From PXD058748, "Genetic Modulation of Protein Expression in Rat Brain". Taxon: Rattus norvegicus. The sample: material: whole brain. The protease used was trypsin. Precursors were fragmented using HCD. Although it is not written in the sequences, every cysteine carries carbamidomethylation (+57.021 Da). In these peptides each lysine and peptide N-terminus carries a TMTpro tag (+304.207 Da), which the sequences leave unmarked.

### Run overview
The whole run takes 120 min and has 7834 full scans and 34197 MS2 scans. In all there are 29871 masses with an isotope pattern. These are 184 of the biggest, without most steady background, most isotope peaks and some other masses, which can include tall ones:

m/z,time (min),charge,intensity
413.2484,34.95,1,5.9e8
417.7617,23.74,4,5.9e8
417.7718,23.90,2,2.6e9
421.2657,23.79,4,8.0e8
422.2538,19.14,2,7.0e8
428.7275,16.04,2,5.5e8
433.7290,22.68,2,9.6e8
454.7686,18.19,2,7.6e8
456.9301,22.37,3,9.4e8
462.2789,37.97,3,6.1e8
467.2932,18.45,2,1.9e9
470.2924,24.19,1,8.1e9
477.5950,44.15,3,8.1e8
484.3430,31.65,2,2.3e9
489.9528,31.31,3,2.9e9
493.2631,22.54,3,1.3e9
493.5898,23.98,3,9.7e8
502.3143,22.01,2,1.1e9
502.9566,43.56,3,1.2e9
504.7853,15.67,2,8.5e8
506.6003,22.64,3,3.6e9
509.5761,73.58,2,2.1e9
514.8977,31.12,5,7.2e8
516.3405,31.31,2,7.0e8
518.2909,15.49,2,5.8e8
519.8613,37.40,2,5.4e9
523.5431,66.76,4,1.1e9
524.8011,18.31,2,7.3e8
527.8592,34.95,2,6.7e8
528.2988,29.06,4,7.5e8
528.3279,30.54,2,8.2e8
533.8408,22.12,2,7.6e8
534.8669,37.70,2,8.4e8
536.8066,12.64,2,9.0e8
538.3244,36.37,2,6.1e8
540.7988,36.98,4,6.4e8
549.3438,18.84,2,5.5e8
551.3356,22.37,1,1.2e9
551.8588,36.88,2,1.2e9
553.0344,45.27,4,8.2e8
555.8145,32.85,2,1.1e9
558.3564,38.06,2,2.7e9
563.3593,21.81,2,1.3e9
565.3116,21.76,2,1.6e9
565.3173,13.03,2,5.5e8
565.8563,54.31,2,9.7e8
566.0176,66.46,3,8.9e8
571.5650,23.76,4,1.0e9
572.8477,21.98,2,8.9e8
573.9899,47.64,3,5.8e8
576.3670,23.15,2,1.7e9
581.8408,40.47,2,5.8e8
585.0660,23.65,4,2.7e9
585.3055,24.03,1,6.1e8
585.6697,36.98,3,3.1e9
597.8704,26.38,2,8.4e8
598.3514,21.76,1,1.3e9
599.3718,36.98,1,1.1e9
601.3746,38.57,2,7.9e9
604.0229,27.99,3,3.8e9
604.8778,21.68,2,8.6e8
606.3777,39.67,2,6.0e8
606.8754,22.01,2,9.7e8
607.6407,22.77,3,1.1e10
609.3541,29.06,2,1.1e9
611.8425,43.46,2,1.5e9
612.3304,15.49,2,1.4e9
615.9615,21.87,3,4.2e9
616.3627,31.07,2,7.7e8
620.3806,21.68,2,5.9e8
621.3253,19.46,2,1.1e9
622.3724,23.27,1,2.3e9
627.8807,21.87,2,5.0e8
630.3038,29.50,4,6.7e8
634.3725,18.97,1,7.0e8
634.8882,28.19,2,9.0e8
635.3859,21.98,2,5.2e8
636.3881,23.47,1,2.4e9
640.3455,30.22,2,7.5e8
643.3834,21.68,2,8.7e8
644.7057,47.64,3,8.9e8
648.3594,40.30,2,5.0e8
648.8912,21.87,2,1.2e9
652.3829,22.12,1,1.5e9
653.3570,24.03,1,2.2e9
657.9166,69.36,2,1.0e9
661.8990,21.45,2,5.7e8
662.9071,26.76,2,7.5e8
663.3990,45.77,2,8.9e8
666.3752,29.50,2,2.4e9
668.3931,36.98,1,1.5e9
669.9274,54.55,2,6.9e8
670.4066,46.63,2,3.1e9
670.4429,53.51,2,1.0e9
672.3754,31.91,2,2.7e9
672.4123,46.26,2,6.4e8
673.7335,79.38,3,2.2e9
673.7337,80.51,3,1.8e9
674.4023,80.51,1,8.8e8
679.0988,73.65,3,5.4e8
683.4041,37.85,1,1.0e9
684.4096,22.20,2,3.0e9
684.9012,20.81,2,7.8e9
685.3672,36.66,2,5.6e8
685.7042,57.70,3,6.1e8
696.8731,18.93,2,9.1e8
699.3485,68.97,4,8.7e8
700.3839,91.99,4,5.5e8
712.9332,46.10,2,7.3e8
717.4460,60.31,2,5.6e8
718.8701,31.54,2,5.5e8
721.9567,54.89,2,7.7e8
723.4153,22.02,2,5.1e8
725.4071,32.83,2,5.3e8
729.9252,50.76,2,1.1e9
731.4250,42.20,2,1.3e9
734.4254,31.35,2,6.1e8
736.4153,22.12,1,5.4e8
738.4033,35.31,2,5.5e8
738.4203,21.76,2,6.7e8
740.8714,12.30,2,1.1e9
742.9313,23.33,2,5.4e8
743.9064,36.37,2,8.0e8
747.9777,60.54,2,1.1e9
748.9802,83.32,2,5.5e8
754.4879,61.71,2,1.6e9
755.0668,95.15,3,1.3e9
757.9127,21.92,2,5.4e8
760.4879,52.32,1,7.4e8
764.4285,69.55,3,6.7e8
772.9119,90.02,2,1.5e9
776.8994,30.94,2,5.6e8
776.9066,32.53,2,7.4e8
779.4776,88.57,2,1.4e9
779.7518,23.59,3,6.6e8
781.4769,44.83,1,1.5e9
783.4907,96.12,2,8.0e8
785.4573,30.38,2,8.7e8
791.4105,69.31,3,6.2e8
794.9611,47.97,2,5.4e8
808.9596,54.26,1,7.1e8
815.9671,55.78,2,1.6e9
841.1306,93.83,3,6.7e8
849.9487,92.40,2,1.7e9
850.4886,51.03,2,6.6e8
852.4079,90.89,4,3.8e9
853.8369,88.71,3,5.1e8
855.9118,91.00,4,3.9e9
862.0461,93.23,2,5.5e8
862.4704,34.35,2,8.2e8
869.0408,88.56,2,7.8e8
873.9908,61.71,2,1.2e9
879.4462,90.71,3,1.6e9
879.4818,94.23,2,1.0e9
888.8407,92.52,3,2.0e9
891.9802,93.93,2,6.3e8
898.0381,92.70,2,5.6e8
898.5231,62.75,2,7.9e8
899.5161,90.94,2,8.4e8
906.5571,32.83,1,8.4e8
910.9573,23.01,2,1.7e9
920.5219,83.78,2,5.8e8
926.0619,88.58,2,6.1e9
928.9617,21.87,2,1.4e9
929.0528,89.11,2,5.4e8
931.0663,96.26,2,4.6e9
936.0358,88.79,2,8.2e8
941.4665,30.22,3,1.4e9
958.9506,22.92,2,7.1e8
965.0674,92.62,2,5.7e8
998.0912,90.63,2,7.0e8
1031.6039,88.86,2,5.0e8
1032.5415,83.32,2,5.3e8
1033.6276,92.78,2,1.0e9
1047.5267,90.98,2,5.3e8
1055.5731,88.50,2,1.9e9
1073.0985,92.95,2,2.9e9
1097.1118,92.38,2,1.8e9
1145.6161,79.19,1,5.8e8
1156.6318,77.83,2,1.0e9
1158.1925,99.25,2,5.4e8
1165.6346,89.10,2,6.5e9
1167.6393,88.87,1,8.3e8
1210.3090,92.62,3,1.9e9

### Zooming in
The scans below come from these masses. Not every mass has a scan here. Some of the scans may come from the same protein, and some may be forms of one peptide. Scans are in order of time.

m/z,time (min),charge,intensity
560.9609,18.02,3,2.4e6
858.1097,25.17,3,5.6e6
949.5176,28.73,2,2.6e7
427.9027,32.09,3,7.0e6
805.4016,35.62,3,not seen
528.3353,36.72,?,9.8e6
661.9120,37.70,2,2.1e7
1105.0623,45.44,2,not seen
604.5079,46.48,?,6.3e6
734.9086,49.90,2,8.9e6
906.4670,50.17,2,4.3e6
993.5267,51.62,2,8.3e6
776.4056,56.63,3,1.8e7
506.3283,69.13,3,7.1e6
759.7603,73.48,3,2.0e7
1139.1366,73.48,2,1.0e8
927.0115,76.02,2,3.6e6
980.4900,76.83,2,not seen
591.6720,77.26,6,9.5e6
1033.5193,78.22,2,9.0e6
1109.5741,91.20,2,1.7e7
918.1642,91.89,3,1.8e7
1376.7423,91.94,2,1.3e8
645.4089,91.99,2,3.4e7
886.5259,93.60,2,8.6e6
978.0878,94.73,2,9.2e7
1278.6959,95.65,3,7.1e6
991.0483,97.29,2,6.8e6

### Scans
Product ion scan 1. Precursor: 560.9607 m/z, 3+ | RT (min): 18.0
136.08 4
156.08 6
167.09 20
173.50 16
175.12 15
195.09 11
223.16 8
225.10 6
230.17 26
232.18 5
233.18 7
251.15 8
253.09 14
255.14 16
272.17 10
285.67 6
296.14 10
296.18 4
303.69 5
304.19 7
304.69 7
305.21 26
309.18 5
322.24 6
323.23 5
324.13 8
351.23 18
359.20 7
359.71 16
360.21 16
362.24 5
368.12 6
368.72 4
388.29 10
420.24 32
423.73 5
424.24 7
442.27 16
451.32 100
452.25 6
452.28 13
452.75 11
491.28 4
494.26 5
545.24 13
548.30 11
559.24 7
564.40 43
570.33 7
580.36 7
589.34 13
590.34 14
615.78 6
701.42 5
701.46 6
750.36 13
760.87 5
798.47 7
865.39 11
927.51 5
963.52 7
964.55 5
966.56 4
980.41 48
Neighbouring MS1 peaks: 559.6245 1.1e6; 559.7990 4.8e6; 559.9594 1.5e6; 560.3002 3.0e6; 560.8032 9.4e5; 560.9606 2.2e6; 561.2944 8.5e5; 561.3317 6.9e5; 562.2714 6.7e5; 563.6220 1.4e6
Putative peptide: DQSDDDHLK
Chance of being right: 0.99
Source protein: P-type phospholipid transporter (Abca1, A0A8I5ZLK5)
Annotation:
intact tag	305.21
y3++	351.23
internal DDH	368.12
b1	420.24
y1	451.32
b2	548.30
b7++	559.24
y2	564.40
b8++	615.78
y3	701.46
b4	750.36
b5	865.39
b6	980.41

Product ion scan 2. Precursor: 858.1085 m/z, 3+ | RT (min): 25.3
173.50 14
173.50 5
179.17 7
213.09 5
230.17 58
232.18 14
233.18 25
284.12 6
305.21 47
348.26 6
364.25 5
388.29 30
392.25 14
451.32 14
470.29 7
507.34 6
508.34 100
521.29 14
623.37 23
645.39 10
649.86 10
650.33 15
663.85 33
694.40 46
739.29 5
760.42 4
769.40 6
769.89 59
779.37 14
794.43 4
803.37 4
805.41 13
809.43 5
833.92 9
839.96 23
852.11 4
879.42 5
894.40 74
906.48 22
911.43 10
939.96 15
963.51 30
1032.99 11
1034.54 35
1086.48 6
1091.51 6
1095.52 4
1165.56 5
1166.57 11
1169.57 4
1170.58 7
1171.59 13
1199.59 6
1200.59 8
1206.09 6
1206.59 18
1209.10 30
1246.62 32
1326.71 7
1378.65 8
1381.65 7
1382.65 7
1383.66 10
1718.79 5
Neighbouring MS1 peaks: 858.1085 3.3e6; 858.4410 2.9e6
Putative peptide: SEEEDKPDAGPDADGK
Chance of being right: 0.99
Source protein: A-kinase anchor protein 12 (Akap12, Q5QD51)
Annotation:
internal PD	213.09
internal PDA	284.12
intact tag	305.21
a1	364.25
b1	392.25
y1	451.32
y2	508.34
b2	521.29
y3	623.37
internal DKP	645.39
b3	650.33
b6++	663.85
y4	694.40
internal DKPD	760.42
b8++	769.89
b4	779.37
b9++	805.41
y5	809.43
b10++	833.92
y11++	839.96
parent-H2O+++	852.11
b5	894.40
y6	906.48
b12++	939.96
y7	963.51
b14++	1032.99
y8	1034.54
y10	1246.62
b6	1326.71

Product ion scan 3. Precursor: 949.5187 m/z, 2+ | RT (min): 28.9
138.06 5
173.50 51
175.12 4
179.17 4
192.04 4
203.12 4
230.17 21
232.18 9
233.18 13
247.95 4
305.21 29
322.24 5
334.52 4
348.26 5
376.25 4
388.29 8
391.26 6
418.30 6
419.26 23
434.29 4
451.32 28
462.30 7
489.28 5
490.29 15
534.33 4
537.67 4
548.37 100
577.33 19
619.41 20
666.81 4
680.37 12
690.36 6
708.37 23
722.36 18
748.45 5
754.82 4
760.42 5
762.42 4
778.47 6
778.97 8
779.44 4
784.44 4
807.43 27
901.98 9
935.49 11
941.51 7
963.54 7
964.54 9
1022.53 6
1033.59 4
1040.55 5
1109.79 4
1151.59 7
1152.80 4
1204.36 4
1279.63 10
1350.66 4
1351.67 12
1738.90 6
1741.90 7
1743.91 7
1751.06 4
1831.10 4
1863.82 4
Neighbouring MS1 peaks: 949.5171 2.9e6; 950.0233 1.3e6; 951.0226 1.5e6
Putative peptide: NASMVQSQEAPK
Chance of being right: 0.99
Source protein: Ribosome-binding protein 1 (Rrbp1, F1M853)
Annotation:
intact tag	305.21
a1	391.26
b1	419.26
y1-NH3	434.29
y1	451.32
a2	462.30
b2	490.29
y2	548.37
b3	577.33
y3	619.41
a4	680.37
b4-H2O	690.36
b4	708.37
y4	748.45
a5	779.44
b5	807.43
b6	935.49
y6	963.54
b7	1022.53
b9	1279.63
b10	1350.66

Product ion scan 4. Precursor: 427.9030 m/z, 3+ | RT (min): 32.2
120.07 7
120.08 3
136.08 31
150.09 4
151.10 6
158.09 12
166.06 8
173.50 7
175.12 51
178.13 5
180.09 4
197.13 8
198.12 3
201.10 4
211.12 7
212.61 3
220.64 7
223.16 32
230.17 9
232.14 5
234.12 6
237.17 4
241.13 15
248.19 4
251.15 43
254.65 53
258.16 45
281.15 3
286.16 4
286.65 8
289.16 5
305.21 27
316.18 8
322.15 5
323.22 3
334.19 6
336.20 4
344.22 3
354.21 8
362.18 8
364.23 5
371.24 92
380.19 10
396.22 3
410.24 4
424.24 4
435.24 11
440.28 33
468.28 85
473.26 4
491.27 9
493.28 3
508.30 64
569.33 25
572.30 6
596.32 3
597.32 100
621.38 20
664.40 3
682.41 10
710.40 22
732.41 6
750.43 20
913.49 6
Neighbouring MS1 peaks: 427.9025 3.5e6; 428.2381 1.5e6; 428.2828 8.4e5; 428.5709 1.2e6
Putative peptide: YEIHLM(+15.99)R
Chance of being right: 0.99
Source protein: Neural cell adhesion molecule L1 (L1cam, Q05695)
Annotation:
Imm-Y	136.08
y1-NH3	158.09
y1	175.12
y4-CH4SO++	254.65
y2-CH4SO	258.16
y4++	286.65
intact tag	305.21
y2	322.15
internal EIH-H2O	362.18
internal IHL	364.23
y3-CH4SO	371.24
internal EIH	380.19
b4++	424.24
y3	435.24
a1	440.28
b1	468.28
internal EIHL	493.28
y4-CH4SO	508.30
a2	569.33
y4	572.30
b2	597.32
y5-CH4SO	621.38
a3	682.41
b3	710.40
y6-CH4SO	750.43

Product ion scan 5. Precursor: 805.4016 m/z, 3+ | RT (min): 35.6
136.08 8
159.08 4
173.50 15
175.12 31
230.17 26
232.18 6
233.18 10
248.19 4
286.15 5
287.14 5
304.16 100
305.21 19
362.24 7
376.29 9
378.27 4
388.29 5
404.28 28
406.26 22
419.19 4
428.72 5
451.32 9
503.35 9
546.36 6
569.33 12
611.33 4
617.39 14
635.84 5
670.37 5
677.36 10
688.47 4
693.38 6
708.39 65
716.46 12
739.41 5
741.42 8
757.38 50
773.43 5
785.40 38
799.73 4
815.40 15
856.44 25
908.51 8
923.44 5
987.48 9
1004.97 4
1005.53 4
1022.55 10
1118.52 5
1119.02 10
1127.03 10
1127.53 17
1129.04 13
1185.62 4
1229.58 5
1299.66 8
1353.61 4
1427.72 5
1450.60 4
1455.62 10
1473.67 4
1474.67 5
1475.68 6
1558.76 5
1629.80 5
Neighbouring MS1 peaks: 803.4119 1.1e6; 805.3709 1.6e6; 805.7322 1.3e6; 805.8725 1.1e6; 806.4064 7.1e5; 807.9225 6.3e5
Putative peptide: TYTDAMQNYNGKDER
Chance of being right: 0.99
Source protein: Tetraspanin (Tspan7, A0A9K3Y7X8)
Annotation:
Imm-Y	136.08
y1	175.12
y2-H2O	286.15
y2-NH3	287.14
y2	304.16
intact tag	305.21
a1	378.27
b1	406.26
y3	419.19
b2	569.33
b3	670.37
b4	785.40
parent-NH3+++	799.73
y11++	815.40
b5	856.44
y5	908.51
y13++	923.44
b6	987.48
y14++	1004.97
y6-NH3	1005.53
y6	1022.55
y7	1185.62
b8	1229.58
y8	1299.66
y9	1427.72
y10	1558.76
y11	1629.80

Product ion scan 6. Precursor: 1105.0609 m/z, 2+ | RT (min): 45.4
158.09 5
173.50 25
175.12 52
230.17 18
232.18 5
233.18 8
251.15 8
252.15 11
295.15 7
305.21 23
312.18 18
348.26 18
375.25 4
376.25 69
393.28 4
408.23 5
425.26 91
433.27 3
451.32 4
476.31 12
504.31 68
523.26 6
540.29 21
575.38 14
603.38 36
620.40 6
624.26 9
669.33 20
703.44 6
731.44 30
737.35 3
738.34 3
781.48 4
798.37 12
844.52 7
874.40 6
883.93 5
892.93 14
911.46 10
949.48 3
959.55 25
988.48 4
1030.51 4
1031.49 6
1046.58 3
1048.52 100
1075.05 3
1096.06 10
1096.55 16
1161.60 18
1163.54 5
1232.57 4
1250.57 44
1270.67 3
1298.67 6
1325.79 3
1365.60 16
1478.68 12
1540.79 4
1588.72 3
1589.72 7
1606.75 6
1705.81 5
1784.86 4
Putative peptide: AQVQLDSDHLEEDIHR
Chance of being right: 0.99
Source protein: Neurofilament medium polypeptide (Nefm, P12839)
Annotation:
y1-NH3	158.09
y1	175.12
internal HL	251.15
y2-NH3	295.15
intact tag	305.21
y2	312.18
a1	348.26
b1	376.25
y3-NH3	408.23
y3	425.26
a2	476.31
b2	504.31
y4-NH3	523.26
y4	540.29
a3	575.38
b3	603.38
y5	669.33
a4	703.44
b4	731.44
y6	798.37
b5	844.52
b13-H2O++	883.93
b13++	892.93
y7	911.46
b14++	949.48
b6	959.55
y8-H2O	1030.51
y8-NH3	1031.49
b7	1046.58
y8	1048.52
parent-H2O++	1096.06
parent-NH3++	1096.55
b8	1161.60
y9	1163.54
y10-H2O	1232.57
y10	1250.57
a9	1270.67
b9	1298.67
y11	1365.60
y12	1478.68
b11	1540.79
y13-H2O	1588.72
y13-NH3	1589.72
y13	1606.75
y14	1705.81
b13	1784.86

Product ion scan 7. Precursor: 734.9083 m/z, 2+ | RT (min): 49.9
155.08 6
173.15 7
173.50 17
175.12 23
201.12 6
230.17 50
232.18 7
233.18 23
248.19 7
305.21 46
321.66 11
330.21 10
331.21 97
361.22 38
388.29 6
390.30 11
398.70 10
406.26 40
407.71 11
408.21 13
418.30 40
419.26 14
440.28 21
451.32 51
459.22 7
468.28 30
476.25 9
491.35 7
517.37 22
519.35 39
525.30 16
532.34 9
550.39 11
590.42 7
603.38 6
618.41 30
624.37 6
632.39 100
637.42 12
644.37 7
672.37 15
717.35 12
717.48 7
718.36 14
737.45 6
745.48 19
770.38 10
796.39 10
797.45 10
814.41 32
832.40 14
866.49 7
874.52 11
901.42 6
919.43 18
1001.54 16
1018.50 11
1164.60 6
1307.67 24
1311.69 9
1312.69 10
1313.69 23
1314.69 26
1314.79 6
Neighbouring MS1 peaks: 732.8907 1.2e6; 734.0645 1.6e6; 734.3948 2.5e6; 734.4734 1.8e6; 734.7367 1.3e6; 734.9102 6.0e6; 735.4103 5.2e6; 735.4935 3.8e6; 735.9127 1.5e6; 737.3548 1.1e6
Putative peptide: YGFCSVK
Chance of being right: 0.99
Source protein: Drebrin (Dbn1, Q07266)
Annotation:
intact tag	305.21
a1	440.28
y1	451.32
b1	468.28
b2	525.30
y2	550.39
y3	637.42
a3	644.37
b3	672.37
y4	797.45
b4	832.40
b5-H2O	901.42
b5	919.43
y6	1001.54
b6	1018.50

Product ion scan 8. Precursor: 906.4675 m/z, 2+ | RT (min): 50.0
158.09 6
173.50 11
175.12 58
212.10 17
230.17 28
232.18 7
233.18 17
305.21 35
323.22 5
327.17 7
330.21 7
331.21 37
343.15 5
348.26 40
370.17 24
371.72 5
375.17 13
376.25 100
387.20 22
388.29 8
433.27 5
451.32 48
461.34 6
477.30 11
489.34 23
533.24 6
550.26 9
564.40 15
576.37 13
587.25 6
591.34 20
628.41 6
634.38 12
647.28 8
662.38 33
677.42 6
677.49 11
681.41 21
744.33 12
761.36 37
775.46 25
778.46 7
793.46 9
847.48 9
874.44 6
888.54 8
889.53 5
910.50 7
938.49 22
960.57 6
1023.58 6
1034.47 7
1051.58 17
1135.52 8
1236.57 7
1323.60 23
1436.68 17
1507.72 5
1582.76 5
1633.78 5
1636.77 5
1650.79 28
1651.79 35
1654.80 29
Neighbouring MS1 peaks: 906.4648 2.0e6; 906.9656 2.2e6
Putative peptide: AISTTCIPNYPDR
Chance of being right: 0.99
Source protein: Phosducin-like protein 3 (Pdcl3, Q4KLJ8)
Annotation:
y1-NH3	158.09
y1	175.12
internal PN	212.10
intact tag	305.21
a1	348.26
y3-NH3	370.17
internal PNY	375.17
b1	376.25
y3	387.20
a2	461.34
b2	489.34
y4-NH3	533.24
y4	550.26
b3	576.37
internal PNYPD	587.25
y5-NH3	647.28
b4	677.42
y6-NH3	744.33
y6	761.36
b5	778.46
y7	874.44
a6	910.50
b6	938.49
a7	1023.58
y8	1034.47
b7	1051.58
y9	1135.52
y10	1236.57
y11	1323.60
y12	1436.68

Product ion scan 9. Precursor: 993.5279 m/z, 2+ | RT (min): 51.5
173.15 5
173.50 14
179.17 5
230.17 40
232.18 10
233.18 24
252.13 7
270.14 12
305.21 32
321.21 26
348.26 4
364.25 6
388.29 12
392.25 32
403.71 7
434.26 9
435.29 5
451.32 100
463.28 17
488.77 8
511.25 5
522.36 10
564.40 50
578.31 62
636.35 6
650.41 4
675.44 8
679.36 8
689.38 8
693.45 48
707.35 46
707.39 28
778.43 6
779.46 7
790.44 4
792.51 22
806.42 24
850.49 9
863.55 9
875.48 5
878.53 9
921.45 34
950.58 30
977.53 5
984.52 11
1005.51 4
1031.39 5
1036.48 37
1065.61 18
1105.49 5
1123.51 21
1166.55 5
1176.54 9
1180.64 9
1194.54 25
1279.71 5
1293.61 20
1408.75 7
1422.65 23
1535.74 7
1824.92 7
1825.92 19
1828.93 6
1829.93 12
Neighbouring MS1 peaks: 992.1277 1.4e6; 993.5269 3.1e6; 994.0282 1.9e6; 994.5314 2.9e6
Putative peptide: SADEVDDSAVELK
Chance of being right: 0.99
Source protein: Collagen alpha-3(VI) chain (Col6a3, A0A8I6AHL9)
Annotation:
intact tag	305.21
a1	364.25
b1	392.25
a2	435.29
y1	451.32
b2	463.28
y2	564.40
b3	578.31
y3-H2O	675.44
a4	679.36
y3	693.45
b4	707.35
a5	778.43
y4	792.51
b5	806.42
y5	863.55
b6	921.45
y6	950.58
parent-H2O++	984.52
b7	1036.48
y7	1065.61
b8-H2O	1105.49
b8	1123.51
a9	1166.55
b9-H2O	1176.54
y8	1180.64
b9	1194.54
y9	1279.71
b10	1293.61
y10	1408.75
b11	1422.65
b12	1535.74

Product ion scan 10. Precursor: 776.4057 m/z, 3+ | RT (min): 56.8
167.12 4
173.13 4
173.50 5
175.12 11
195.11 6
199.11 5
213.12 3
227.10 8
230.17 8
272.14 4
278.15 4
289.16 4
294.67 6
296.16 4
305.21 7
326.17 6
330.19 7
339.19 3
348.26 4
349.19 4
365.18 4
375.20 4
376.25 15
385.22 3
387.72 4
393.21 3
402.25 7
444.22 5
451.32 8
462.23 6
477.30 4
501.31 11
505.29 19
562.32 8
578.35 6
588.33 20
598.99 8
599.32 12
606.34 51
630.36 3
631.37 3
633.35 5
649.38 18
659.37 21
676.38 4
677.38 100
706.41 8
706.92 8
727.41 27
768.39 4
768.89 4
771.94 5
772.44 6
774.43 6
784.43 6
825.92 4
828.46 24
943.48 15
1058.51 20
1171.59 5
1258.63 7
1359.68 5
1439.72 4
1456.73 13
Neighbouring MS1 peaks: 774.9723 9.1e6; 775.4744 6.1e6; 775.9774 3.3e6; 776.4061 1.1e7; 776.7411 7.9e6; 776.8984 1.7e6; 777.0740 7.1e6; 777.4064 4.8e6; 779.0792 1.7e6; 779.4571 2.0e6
Putative peptide: AETAPPPTSIDDTPEVLNR
Chance of being right: 0.99
Source protein: Phosphatidate cytidylyltransferase 2 (Cds2, Q91XU8)
Annotation:
internal PP-CO	167.12
y1	175.12
internal PP	195.11
internal PT	199.11
internal PE	227.10
y2-NH3	272.14
internal PPT-H2O	278.15
y2	289.16
internal PPT	296.16
intact tag	305.21
internal PEV	326.17
a1	348.26
b1	376.25
y3-NH3	385.22
internal PPPT	393.21
y3	402.25
a2	477.30
y4	501.31
b2	505.29
a3	578.35
b3-H2O	588.33
b3	606.34
y5	630.36
a4	649.38
b4-H2O	659.37
b4	677.38
y6	727.41
y14-H2O++	768.39
y14-H2O++ isotope	768.89
b5	774.43
y15++	825.92
y7	828.46
y8	943.48
y9	1058.51
y10	1171.59
y11	1258.63
y12	1359.68
y13	1456.73

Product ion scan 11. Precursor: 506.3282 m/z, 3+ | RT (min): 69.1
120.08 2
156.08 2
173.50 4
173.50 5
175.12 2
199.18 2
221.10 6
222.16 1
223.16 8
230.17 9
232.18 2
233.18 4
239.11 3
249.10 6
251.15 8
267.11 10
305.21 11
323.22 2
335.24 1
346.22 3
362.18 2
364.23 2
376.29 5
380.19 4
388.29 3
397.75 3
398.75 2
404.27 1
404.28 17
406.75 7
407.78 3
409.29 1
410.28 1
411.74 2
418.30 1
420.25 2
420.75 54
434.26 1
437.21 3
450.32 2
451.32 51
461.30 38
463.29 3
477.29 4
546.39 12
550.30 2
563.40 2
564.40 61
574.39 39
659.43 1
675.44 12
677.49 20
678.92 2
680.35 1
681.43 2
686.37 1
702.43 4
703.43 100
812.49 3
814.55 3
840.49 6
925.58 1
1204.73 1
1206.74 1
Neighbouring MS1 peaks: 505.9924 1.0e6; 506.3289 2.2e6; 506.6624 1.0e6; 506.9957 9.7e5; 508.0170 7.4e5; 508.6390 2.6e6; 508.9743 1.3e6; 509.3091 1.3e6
Putative peptide: VGIEHLLK
Chance of being right: 0.99
Source protein: Collagen alpha-3(VI) chain (Col6a3, A0A8I6AHL9)
Annotation:
internal HL-CO	223.16
internal EH-CO	239.11
internal EH-H2O	249.10
internal HL	251.15
internal EH	267.11
intact tag	305.21
internal IEH-H2O	362.18
internal HLL	364.23
a1	376.29
internal IEH	380.19
b1	404.28
y4++	407.78
b5-H2O++	411.74
b5++	420.75
internal GIEH	437.21
y1	451.32
b2	461.30
y5-H2O++	463.29
b6++	477.29
a3	546.39
y2	564.40
b3	574.39
a4	675.44
y3	677.49
b4	703.43
a5	812.49
y4	814.55
b5	840.49
y5-H2O	925.58

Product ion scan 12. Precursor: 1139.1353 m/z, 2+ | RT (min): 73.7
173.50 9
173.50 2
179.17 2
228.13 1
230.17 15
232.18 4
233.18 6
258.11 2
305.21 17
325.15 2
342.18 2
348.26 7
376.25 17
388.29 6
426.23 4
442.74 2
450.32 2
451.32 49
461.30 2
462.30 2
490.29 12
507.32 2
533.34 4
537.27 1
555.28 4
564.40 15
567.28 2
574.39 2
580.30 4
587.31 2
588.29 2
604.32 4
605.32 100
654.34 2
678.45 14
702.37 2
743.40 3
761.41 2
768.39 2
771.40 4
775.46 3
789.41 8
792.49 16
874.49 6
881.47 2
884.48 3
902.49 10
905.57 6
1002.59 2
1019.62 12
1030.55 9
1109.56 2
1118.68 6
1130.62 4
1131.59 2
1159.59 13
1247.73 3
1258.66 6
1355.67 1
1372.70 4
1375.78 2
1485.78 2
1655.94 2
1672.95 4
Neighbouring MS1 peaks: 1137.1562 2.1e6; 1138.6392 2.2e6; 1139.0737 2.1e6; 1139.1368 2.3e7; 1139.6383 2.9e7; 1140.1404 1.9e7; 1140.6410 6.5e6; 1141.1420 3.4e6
Putative peptide: ANDPSLQEVNLNNIK
Chance of being right: 0.99
Source protein: Tropomodulin-2 (Tmod2, P70566)
Annotation:
internal NL	228.13
internal QE	258.11
intact tag	305.21
internal NLN	342.18
a1	348.26
b1	376.25
internal PSLQ	426.23
y1	451.32
a2	462.30
b2	490.29
internal PSLQE	555.28
y2	564.40
b3-H2O	587.31
b3-NH3	588.29
b3	605.32
internal PSLQEV	654.34
y3	678.45
b4	702.37
a5	761.41
b5-H2O	771.40
y4-NH3	775.46
b5	789.41
y4	792.49
a6	874.49
b6-H2O	884.48
b6	902.49
y5	905.57
y6-NH3	1002.59
y6	1019.62
b7	1030.55
y7	1118.68
parent-NH3++	1130.62
a8	1131.59
b8	1159.59
y8	1247.73
b9	1258.66
b10-NH3	1355.67
b10	1372.70
y9	1375.78
b11	1485.78
y12-NH3	1655.94
y12	1672.95

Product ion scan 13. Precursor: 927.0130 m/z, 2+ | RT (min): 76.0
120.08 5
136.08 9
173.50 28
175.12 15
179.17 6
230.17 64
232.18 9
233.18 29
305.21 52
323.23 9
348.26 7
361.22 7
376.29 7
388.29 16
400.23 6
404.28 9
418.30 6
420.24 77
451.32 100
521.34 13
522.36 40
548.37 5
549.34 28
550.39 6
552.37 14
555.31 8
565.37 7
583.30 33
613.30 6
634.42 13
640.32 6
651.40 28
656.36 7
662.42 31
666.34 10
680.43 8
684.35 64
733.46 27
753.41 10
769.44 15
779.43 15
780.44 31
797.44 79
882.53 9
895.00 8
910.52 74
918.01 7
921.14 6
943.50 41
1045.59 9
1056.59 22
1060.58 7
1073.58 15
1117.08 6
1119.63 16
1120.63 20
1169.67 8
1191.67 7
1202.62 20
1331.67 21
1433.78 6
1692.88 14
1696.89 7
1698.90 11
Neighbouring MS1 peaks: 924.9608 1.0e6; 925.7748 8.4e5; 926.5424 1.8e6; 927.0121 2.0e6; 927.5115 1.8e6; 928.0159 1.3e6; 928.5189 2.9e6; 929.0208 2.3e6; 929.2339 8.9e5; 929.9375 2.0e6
Putative peptide: DYTLLYEEAK
Chance of being right: 0.99
Source protein: BTB/POZ domain-containing protein KCTD1 (Kctd1, Q8R4G8)
Annotation:
Imm-Y	136.08
intact tag	305.21
b1	420.24
y1	451.32
y2	522.36
a2	555.31
b2	583.30
y3	651.40
a3	656.36
b3-H2O	666.34
b3	684.35
a4	769.44
b4-H2O	779.43
y4	780.44
b4	797.44
a5	882.53
b5	910.52
parent-H2O++	918.01
y5	943.50
a6	1045.59
y6	1056.59
b6	1073.58
y7	1169.67
b7	1202.62
b8	1331.67
y9	1433.78

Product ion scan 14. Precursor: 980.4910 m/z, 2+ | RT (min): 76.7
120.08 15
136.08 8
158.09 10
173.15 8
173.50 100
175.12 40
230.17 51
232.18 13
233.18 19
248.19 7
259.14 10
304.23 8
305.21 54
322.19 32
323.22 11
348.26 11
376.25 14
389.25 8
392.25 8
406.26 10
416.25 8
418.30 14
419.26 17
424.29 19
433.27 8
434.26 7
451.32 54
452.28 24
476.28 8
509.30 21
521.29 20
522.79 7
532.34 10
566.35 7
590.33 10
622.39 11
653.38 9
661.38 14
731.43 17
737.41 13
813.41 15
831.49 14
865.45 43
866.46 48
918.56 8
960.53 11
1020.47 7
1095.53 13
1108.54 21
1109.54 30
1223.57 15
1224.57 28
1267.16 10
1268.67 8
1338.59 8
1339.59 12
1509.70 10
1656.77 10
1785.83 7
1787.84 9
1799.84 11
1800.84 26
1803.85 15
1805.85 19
Putative peptide: FGIDDQDFQNSLTR
Chance of being right: 0.99
Source protein: Phosphatidylinositol 5-phosphate 4-kinase type-2 alpha (Pip4k2a, Q9R0I8)
Annotation:
Imm-F	120.08
y1-NH3	158.09
y1	175.12
y2-NH3	259.14
intact tag	305.21
y3	389.25
a1	424.29
b1	452.28
y4	476.28
b2	509.30
y5	590.33
b3	622.39
b4	737.41
y7	865.45
y7 isotope	866.46
b7	1095.53
y9	1108.54
y10	1223.57
y11	1338.59
y11 isotope	1339.59

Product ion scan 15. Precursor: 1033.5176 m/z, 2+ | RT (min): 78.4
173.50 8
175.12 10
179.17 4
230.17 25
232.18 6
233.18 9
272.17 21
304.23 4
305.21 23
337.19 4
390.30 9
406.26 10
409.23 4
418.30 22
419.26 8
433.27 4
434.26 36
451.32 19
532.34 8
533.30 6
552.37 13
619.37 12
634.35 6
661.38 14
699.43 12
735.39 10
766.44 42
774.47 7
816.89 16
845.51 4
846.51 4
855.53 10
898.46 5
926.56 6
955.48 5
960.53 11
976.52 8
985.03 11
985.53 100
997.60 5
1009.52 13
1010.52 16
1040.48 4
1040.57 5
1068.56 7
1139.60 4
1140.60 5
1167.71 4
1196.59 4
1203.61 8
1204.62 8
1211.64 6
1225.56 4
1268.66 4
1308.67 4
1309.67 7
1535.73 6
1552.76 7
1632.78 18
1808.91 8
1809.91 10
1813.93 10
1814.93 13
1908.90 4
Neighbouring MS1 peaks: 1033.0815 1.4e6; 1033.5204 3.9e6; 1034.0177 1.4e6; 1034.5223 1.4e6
Putative peptide: EPPAAANAAASLFECSR
Chance of being right: 0.90
Source protein: Spectrin, beta, non-erythrocytic 4 (Sptbn4, A0A0G2K677)
Annotation:
y1	175.12
intact tag	305.21
a1	406.26
b1	434.26
y16++	816.89
b8-NH3	1009.52
b8-NH3 isotope	1010.52
y9	1040.48
y11	1225.56
y15	1535.73
y16	1632.78

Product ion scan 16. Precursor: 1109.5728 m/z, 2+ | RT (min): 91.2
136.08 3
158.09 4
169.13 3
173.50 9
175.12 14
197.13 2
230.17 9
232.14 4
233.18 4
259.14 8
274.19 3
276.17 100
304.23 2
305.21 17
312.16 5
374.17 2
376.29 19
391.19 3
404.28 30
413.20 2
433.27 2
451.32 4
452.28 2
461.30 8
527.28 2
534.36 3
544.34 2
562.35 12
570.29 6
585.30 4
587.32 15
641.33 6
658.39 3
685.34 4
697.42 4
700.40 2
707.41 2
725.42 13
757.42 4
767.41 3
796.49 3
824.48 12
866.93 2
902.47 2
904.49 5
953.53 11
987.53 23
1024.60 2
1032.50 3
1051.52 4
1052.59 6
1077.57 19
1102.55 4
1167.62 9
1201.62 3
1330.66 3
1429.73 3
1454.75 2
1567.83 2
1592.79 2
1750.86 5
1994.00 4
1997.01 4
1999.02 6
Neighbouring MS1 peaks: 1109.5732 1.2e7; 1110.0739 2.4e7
Putative peptide: VGTYVEVDM(+15.99)FGLPVDTR
Chance of being right: 0.99
Source protein: 1-phosphatidylinositol 4,5-bisphosphate phosphodiesterase beta-1 (Plcb1, P10687)
Annotation:
Imm-Y	136.08
y1-NH3	158.09
internal PV-CO	169.13
y1	175.12
internal PV	197.13
y2-NH3	259.14
y2	276.17
intact tag	305.21
internal PVD	312.16
y3-NH3	374.17
a1	376.29
y3	391.19
b1	404.28
internal PVDT	413.20
b2	461.30
a3	534.36
b3-H2O	544.34
b3	562.35
y5-NH3	570.29
y5	587.32
a4	697.42
y6	700.40
b4-H2O	707.41
b4	725.42
y7	757.42
a5	796.49
b5	824.48
y8	904.49
b6	953.53
y9-CH4SO	987.53
a7	1024.60
y9	1051.52
b7	1052.59
parent-CH4SO++	1077.57
y10-CH4SO	1102.55
b8	1167.62
y11-CH4SO	1201.62
y12-CH4SO	1330.66
y13-CH4SO	1429.73
b11-CH4SO	1454.75
b12-CH4SO	1567.83
y14-CH4SO	1592.79
y16-CH4SO	1750.86

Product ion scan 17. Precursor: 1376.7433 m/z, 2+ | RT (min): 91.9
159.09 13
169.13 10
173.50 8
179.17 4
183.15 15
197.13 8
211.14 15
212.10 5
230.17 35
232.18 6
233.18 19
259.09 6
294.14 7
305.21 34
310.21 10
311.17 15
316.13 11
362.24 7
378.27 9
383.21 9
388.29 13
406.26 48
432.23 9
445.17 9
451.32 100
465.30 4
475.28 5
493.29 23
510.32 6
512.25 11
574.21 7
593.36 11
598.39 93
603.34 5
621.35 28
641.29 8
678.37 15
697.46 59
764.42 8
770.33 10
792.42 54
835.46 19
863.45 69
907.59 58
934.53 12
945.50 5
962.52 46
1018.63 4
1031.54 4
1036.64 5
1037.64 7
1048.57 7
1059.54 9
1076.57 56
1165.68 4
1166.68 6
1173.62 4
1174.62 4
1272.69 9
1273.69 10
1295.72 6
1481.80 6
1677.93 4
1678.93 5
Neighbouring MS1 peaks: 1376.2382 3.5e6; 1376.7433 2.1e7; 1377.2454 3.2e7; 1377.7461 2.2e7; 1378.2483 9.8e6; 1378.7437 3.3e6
Putative peptide: TSQGNAVNPVWEEEPIVFK
Chance of being right: 0.99
Source protein: 1-phosphatidylinositol 4,5-bisphosphate phosphodiesterase beta-1 (Plcb1, P10687)
Annotation:
Imm-W	159.09
internal PV-CO	169.13
internal PI-CO	183.15
internal PV	197.13
internal PI	211.14
internal NP	212.10
internal EE	259.09
intact tag	305.21
internal PIV	310.21
internal VNP	311.17
internal WE	316.13
a1	378.27
internal PVW	383.21
b1	406.26
internal WEE	445.17
y1	451.32
a2	465.30
b2-H2O	475.28
b2	493.29
internal PVWE	512.25
internal WEEE	574.21
a3	593.36
y2	598.39
b3-H2O	603.34
b3	621.35
internal PVWEE	641.29
b4	678.37
y3	697.46
a5	764.42
internal PVWEEE	770.33
b5	792.42
a6	835.46
b6	863.45
y5	907.59
a7	934.53
b7-NH3	945.50
b7	962.52
y6-H2O	1018.63
y6	1036.64
a8	1048.57
b8-NH3	1059.54
b8	1076.57
y7	1165.68
b9	1173.62
b9 isotope	1174.62
b10	1272.69
b10 isotope	1273.69

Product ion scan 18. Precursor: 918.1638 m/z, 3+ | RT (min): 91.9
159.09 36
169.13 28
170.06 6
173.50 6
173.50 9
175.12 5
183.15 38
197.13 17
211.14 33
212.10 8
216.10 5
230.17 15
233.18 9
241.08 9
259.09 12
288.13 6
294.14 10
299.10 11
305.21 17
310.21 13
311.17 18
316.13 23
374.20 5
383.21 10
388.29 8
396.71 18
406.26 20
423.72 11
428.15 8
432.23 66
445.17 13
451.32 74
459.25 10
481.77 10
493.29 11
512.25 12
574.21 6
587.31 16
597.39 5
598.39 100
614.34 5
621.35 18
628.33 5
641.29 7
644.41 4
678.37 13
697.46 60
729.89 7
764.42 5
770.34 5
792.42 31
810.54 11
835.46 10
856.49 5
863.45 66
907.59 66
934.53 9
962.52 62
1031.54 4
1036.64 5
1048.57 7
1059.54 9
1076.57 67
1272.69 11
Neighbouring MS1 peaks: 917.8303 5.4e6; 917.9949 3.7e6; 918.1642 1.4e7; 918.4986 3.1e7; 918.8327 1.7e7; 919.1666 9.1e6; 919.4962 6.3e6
The same neutral mass as scan 17, in a different charge state and at about the same time. The peaks in common include scan 17's b7, b8, b10, y1, y2, y3, y5 and y6.
Putative peptide: TSQGNAVNPVWEEEPIVFK
Chance of being right: 0.99
Source protein: 1-phosphatidylinositol 4,5-bisphosphate phosphodiesterase beta-1 (Plcb1, P10687)
Annotation:
Imm-W	159.09
internal PV-CO	169.13
internal PI-CO	183.15
internal PV	197.13
internal PI	211.14
internal NP	212.10
internal EE-H2O	241.08
internal EE	259.09
internal WE-CO	288.13
intact tag	305.21
internal PIV	310.21
internal VNP	311.17
internal WE	316.13
internal PVW	383.21
b1	406.26
internal WEE	445.17
y1	451.32
b2	493.29
internal PVWE	512.25
internal WEEE	574.21
y2	598.39
b3	621.35
internal PVWEE	641.29
b4	678.37
y3	697.46
a5	764.42
internal PVWEEE	770.34
b5	792.42
y4	810.54
a6	835.46
b6	863.45
y5	907.59
a7	934.53
b7	962.52
y6	1036.64
a8	1048.57
b8-NH3	1059.54
b8	1076.57
b10	1272.69

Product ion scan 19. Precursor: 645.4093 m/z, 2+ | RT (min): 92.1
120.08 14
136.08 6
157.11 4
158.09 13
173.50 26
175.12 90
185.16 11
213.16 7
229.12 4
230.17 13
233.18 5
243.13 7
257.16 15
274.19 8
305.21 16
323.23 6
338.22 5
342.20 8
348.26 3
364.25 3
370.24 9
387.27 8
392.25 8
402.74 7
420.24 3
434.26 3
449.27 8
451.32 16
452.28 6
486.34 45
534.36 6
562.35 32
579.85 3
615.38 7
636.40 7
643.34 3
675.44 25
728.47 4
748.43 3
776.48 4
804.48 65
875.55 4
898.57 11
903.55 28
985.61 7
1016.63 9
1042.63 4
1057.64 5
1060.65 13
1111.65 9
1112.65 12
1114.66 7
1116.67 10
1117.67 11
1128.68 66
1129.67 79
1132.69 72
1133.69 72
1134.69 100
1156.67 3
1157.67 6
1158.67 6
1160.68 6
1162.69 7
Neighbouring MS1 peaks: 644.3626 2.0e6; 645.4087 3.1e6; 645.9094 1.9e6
Putative peptide: SGLLEVLVR
Chance of being right: 0.99
Source protein: Beta-1-syntrophin (Sntb1, A6HRH8)
Annotation:
y1-H2O	157.11
y1-NH3	158.09
y1	175.12
y2-NH3	257.16
y2	274.19
intact tag	305.21
internal LEV	342.20
a1	364.25
y3-NH3	370.24
y3	387.27
b1	392.25
b2	449.27
y4	486.34
a3	534.36
b3	562.35
y5	615.38
parent-H2O++	636.40
b4	675.44
y6	728.47
a5	776.48
b5	804.48
a6	875.55
y8	898.57
b6	903.55
b7	1016.63

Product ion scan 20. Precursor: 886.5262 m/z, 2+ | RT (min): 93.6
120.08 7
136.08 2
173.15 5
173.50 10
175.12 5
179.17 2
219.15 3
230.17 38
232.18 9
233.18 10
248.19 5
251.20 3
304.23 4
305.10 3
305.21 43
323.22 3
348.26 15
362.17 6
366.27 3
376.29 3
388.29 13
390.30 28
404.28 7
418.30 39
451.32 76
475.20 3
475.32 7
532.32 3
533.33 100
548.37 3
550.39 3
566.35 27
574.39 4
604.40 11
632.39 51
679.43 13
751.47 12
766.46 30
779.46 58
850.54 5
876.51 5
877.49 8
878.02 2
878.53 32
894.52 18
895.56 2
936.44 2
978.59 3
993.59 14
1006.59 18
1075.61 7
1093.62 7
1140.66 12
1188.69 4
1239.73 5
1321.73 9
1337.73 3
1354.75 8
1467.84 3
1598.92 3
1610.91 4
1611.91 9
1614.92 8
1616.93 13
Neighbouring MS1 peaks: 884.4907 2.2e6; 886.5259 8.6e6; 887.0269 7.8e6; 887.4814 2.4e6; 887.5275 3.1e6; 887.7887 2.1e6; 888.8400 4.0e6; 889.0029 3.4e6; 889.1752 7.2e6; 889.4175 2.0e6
Putative peptide: IDVFVQSLDK
Chance of being right: 0.99
Source protein: a variant or close relative of Neurofilament medium polypeptide (Nefm, P12839)
Annotation:
Imm-F	120.08
intact tag	305.21
internal DVF	362.17
a1	390.30
b1	418.30
y1	451.32
b2	533.33
y2	566.35
a3	604.40
b3	632.39
y3	679.43
a4	751.47
y4	766.46
b4	779.46
a5	850.54
y5-H2O	876.51
y5-NH3	877.49
parent-NH3++	878.02
b5	878.53
y5	894.52
a6	978.59
y6	993.59
b6	1006.59
b7-H2O	1075.61
b7	1093.62
y7	1140.66
b8-H2O	1188.69
y8	1239.73
b9	1321.73
y9-NH3	1337.73
y9	1354.75

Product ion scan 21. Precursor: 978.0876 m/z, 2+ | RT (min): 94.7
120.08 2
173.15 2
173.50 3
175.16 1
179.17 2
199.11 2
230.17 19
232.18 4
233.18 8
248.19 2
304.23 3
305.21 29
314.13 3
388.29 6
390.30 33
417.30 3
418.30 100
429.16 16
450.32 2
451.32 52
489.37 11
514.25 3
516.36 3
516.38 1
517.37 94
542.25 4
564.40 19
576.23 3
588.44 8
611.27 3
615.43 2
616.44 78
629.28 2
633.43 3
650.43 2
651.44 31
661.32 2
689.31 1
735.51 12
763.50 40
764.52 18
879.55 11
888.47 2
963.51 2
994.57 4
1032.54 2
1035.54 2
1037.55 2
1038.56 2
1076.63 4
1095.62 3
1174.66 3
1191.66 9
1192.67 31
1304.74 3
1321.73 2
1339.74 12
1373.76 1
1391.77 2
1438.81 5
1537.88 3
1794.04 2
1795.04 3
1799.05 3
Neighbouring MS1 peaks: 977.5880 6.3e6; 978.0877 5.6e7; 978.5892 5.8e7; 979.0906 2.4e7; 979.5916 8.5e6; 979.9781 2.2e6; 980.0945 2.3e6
Putative peptide: LVVFPTDDISLK
Chance of being right: 0.99
Source protein: Neural cell adhesion molecule L1 (L1cam, Q05695)
Annotation:
Imm-F	120.08
internal PT	199.11
intact tag	305.21
internal PTD	314.13
a1	390.30
b1	418.30
internal PTDD	429.16
y1	451.32
a2	489.37
b2	517.37
internal PTDDI	542.25
y2	564.40
a3	588.44
b3	616.44
internal PTDDIS	629.28
y3-H2O	633.43
y3	651.44
a4	735.51
b4	763.50
y4	764.52
y5	879.55
y6	994.57
b7	1076.63
y7	1095.62
y8-H2O	1174.66
b8	1191.66
y8	1192.67
b9	1304.74
y9-H2O	1321.73
y9	1339.74
b10-H2O	1373.76
b10	1391.77
y10	1438.81
y11	1537.88

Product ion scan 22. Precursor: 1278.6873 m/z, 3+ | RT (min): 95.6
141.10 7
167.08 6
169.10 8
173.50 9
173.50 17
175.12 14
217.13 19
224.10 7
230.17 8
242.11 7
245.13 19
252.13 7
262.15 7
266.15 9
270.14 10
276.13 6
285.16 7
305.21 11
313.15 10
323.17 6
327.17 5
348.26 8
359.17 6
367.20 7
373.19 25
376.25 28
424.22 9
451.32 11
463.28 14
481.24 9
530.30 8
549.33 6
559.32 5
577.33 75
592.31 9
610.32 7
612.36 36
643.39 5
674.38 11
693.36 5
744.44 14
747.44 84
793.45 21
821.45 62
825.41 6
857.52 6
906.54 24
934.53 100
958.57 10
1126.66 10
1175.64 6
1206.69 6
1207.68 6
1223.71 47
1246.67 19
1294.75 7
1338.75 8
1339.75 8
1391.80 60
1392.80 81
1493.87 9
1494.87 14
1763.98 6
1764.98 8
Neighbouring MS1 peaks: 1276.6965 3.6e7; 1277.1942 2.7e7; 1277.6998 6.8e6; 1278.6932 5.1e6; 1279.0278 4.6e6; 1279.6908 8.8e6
Putative peptide: ASNPFLPSGAPATGPSVTNPFQPAPPATLTLNQLR
Chance of being right: 0.99
Source protein: Epsin-1 (Epn1, O88339)
Annotation:
internal AP-CO	141.10
internal AP	169.10
y1	175.12
internal PF-CO	217.13
internal PSG-H2O	224.10
internal PSG	242.11
internal PF	245.13
internal PAT-H2O	252.13
internal PAP	266.15
internal PAT	270.14
internal FQ	276.13
intact tag	305.21
internal TNP	313.15
internal PATG	327.17
a1	348.26
internal NPF	359.17
internal PPAT	367.20
internal PFQ	373.19
b1	376.25
internal PATGP	424.22
b2	463.28
internal PSGAPA	481.24
y4	530.30
a3	549.33
b3-H2O	559.32
b3	577.33
y11++	612.36
y5	643.39
b4	674.38
y6	744.44
a5	793.45
b5	821.45
y7	857.52
a6	906.54
b6	934.53
y8	958.57
y10	1126.66
b9	1175.64
y11-NH3	1206.69
y11-NH3 isotope	1207.68
y11	1223.71
b10	1246.67
y12	1294.75
y13	1391.80
y13 isotope	1392.80
y16	1763.98
y16 isotope	1764.98

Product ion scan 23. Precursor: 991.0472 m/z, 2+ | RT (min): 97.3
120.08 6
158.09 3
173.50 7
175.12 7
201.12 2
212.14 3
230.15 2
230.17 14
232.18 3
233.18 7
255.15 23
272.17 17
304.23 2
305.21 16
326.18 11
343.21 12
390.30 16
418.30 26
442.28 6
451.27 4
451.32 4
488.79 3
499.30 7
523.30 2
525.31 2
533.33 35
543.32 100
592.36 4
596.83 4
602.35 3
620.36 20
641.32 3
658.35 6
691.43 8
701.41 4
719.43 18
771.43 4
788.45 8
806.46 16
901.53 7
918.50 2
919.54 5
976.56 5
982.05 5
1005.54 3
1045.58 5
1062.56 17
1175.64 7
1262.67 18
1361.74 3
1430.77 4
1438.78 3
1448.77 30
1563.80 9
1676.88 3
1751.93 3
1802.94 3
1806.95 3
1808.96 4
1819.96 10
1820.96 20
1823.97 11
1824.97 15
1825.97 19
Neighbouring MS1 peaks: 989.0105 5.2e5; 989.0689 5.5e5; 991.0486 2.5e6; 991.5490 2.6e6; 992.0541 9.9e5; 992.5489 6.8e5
Putative peptide: LDSVSIGSFLDTVAPR
Chance of being right: 0.99
Source protein: Leucine rich adaptor protein 1 (Lurap1, D4A8G3)
Annotation:
Imm-F	120.08
y1-NH3	158.09
y1	175.12
internal SI	201.12
y2-NH3	255.15
y2	272.17
intact tag	305.21
y3-NH3	326.18
y3	343.21
a1	390.30
b1	418.30
y4	442.28
y5-H2O	525.31
b2	533.33
y5	543.32
a3	592.36
b3-H2O	602.35
b3	620.36
y6-NH3	641.32
y6	658.35
a4	691.43
b4-H2O	701.41
b4	719.43
y7	771.43
b5-H2O	788.45
b5	806.46
b6-H2O	901.53
y8	918.50
b6	919.54
b7	976.56
parent-H2O++	982.05
y9	1005.54
b8-H2O	1045.58
y10	1062.56
y11	1175.64
y12	1262.67
y13	1361.74
y14-H2O	1430.77
b11	1438.78
y14	1448.77
y15	1563.80

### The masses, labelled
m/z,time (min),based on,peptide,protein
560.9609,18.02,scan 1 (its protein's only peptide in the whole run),DQSDDDHLK,Abca1 (rests on one peptide)
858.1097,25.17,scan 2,SEEEDKPDAGPDADGK,Akap12
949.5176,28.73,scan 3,NASMVQSQEAPK,Rrbp1
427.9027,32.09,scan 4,YEIHLM(+15.99)R,L1cam
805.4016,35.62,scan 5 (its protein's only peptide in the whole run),TYTDAMQNYNGKDER,Tspan7 (rests on one peptide)
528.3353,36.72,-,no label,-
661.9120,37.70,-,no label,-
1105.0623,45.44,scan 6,AQVQLDSDHLEEDIHR,Nefm
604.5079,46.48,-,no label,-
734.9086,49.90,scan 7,YGFCSVK,Dbn1
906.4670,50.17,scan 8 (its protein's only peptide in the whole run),AISTTCIPNYPDR,Pdcl3 (rests on one peptide)
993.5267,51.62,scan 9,SADEVDDSAVELK,Col6a3
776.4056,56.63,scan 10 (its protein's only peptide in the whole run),AETAPPPTSIDDTPEVLNR,Cds2 (rests on one peptide)
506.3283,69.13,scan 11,VGIEHLLK,Col6a3
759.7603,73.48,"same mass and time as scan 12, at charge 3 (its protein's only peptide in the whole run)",ANDPSLQEVNLNNIK,Tmod2 (rests on one peptide)
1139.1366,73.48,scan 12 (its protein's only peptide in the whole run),ANDPSLQEVNLNNIK,Tmod2 (rests on one peptide)
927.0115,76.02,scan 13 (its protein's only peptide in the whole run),DYTLLYEEAK,Kctd1 (rests on one peptide)
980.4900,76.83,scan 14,FGIDDQDFQNSLTR,Pip4k2a
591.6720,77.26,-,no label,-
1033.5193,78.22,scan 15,EPPAAANAAASLFECSR,Sptbn4
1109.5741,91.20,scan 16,VGTYVEVDM(+15.99)FGLPVDTR,Plcb1
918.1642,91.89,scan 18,TSQGNAVNPVWEEEPIVFK,Plcb1
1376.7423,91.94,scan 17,TSQGNAVNPVWEEEPIVFK,Plcb1
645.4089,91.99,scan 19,SGLLEVLVR,Sntb1
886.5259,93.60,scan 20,IDVFVQSLDK,a variant or close relative of Nefm
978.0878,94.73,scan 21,LVVFPTDDISLK,L1cam
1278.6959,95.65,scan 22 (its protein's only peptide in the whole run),ASNPFLPSGAPATGPSVTNPFQPAPPATLTLNQLR,Epn1 (rests on one peptide)
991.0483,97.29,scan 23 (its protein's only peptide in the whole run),LDSVSIGSFLDTVAPR,Lurap1 (rests on one peptide)

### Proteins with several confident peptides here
- Scans 4 and 21: 2 peptides of Neural cell adhesion molecule L1 (L1cam, Q05695). These scans cover residues 45-56 and 1087-1093 of its 1259 residues.
- Scans 6 and 20: 2 peptides of Neurofilament medium polypeptide (Nefm, P12839) or of its close relatives.
- Scans 9 and 11: 2 peptides of Collagen alpha-3(VI) chain (Col6a3, A0A8I6AHL9). These scans cover residues 1346-1358 and 1718-1725 of its 3316 residues.
- Scans 16, 17 and 18: 2 peptides of 1-phosphatidylinositol 4,5-bisphosphate phosphodiesterase beta-1 (Plcb1, P10687). These scans cover residues 693-709 and 717-735 of its 1216 residues.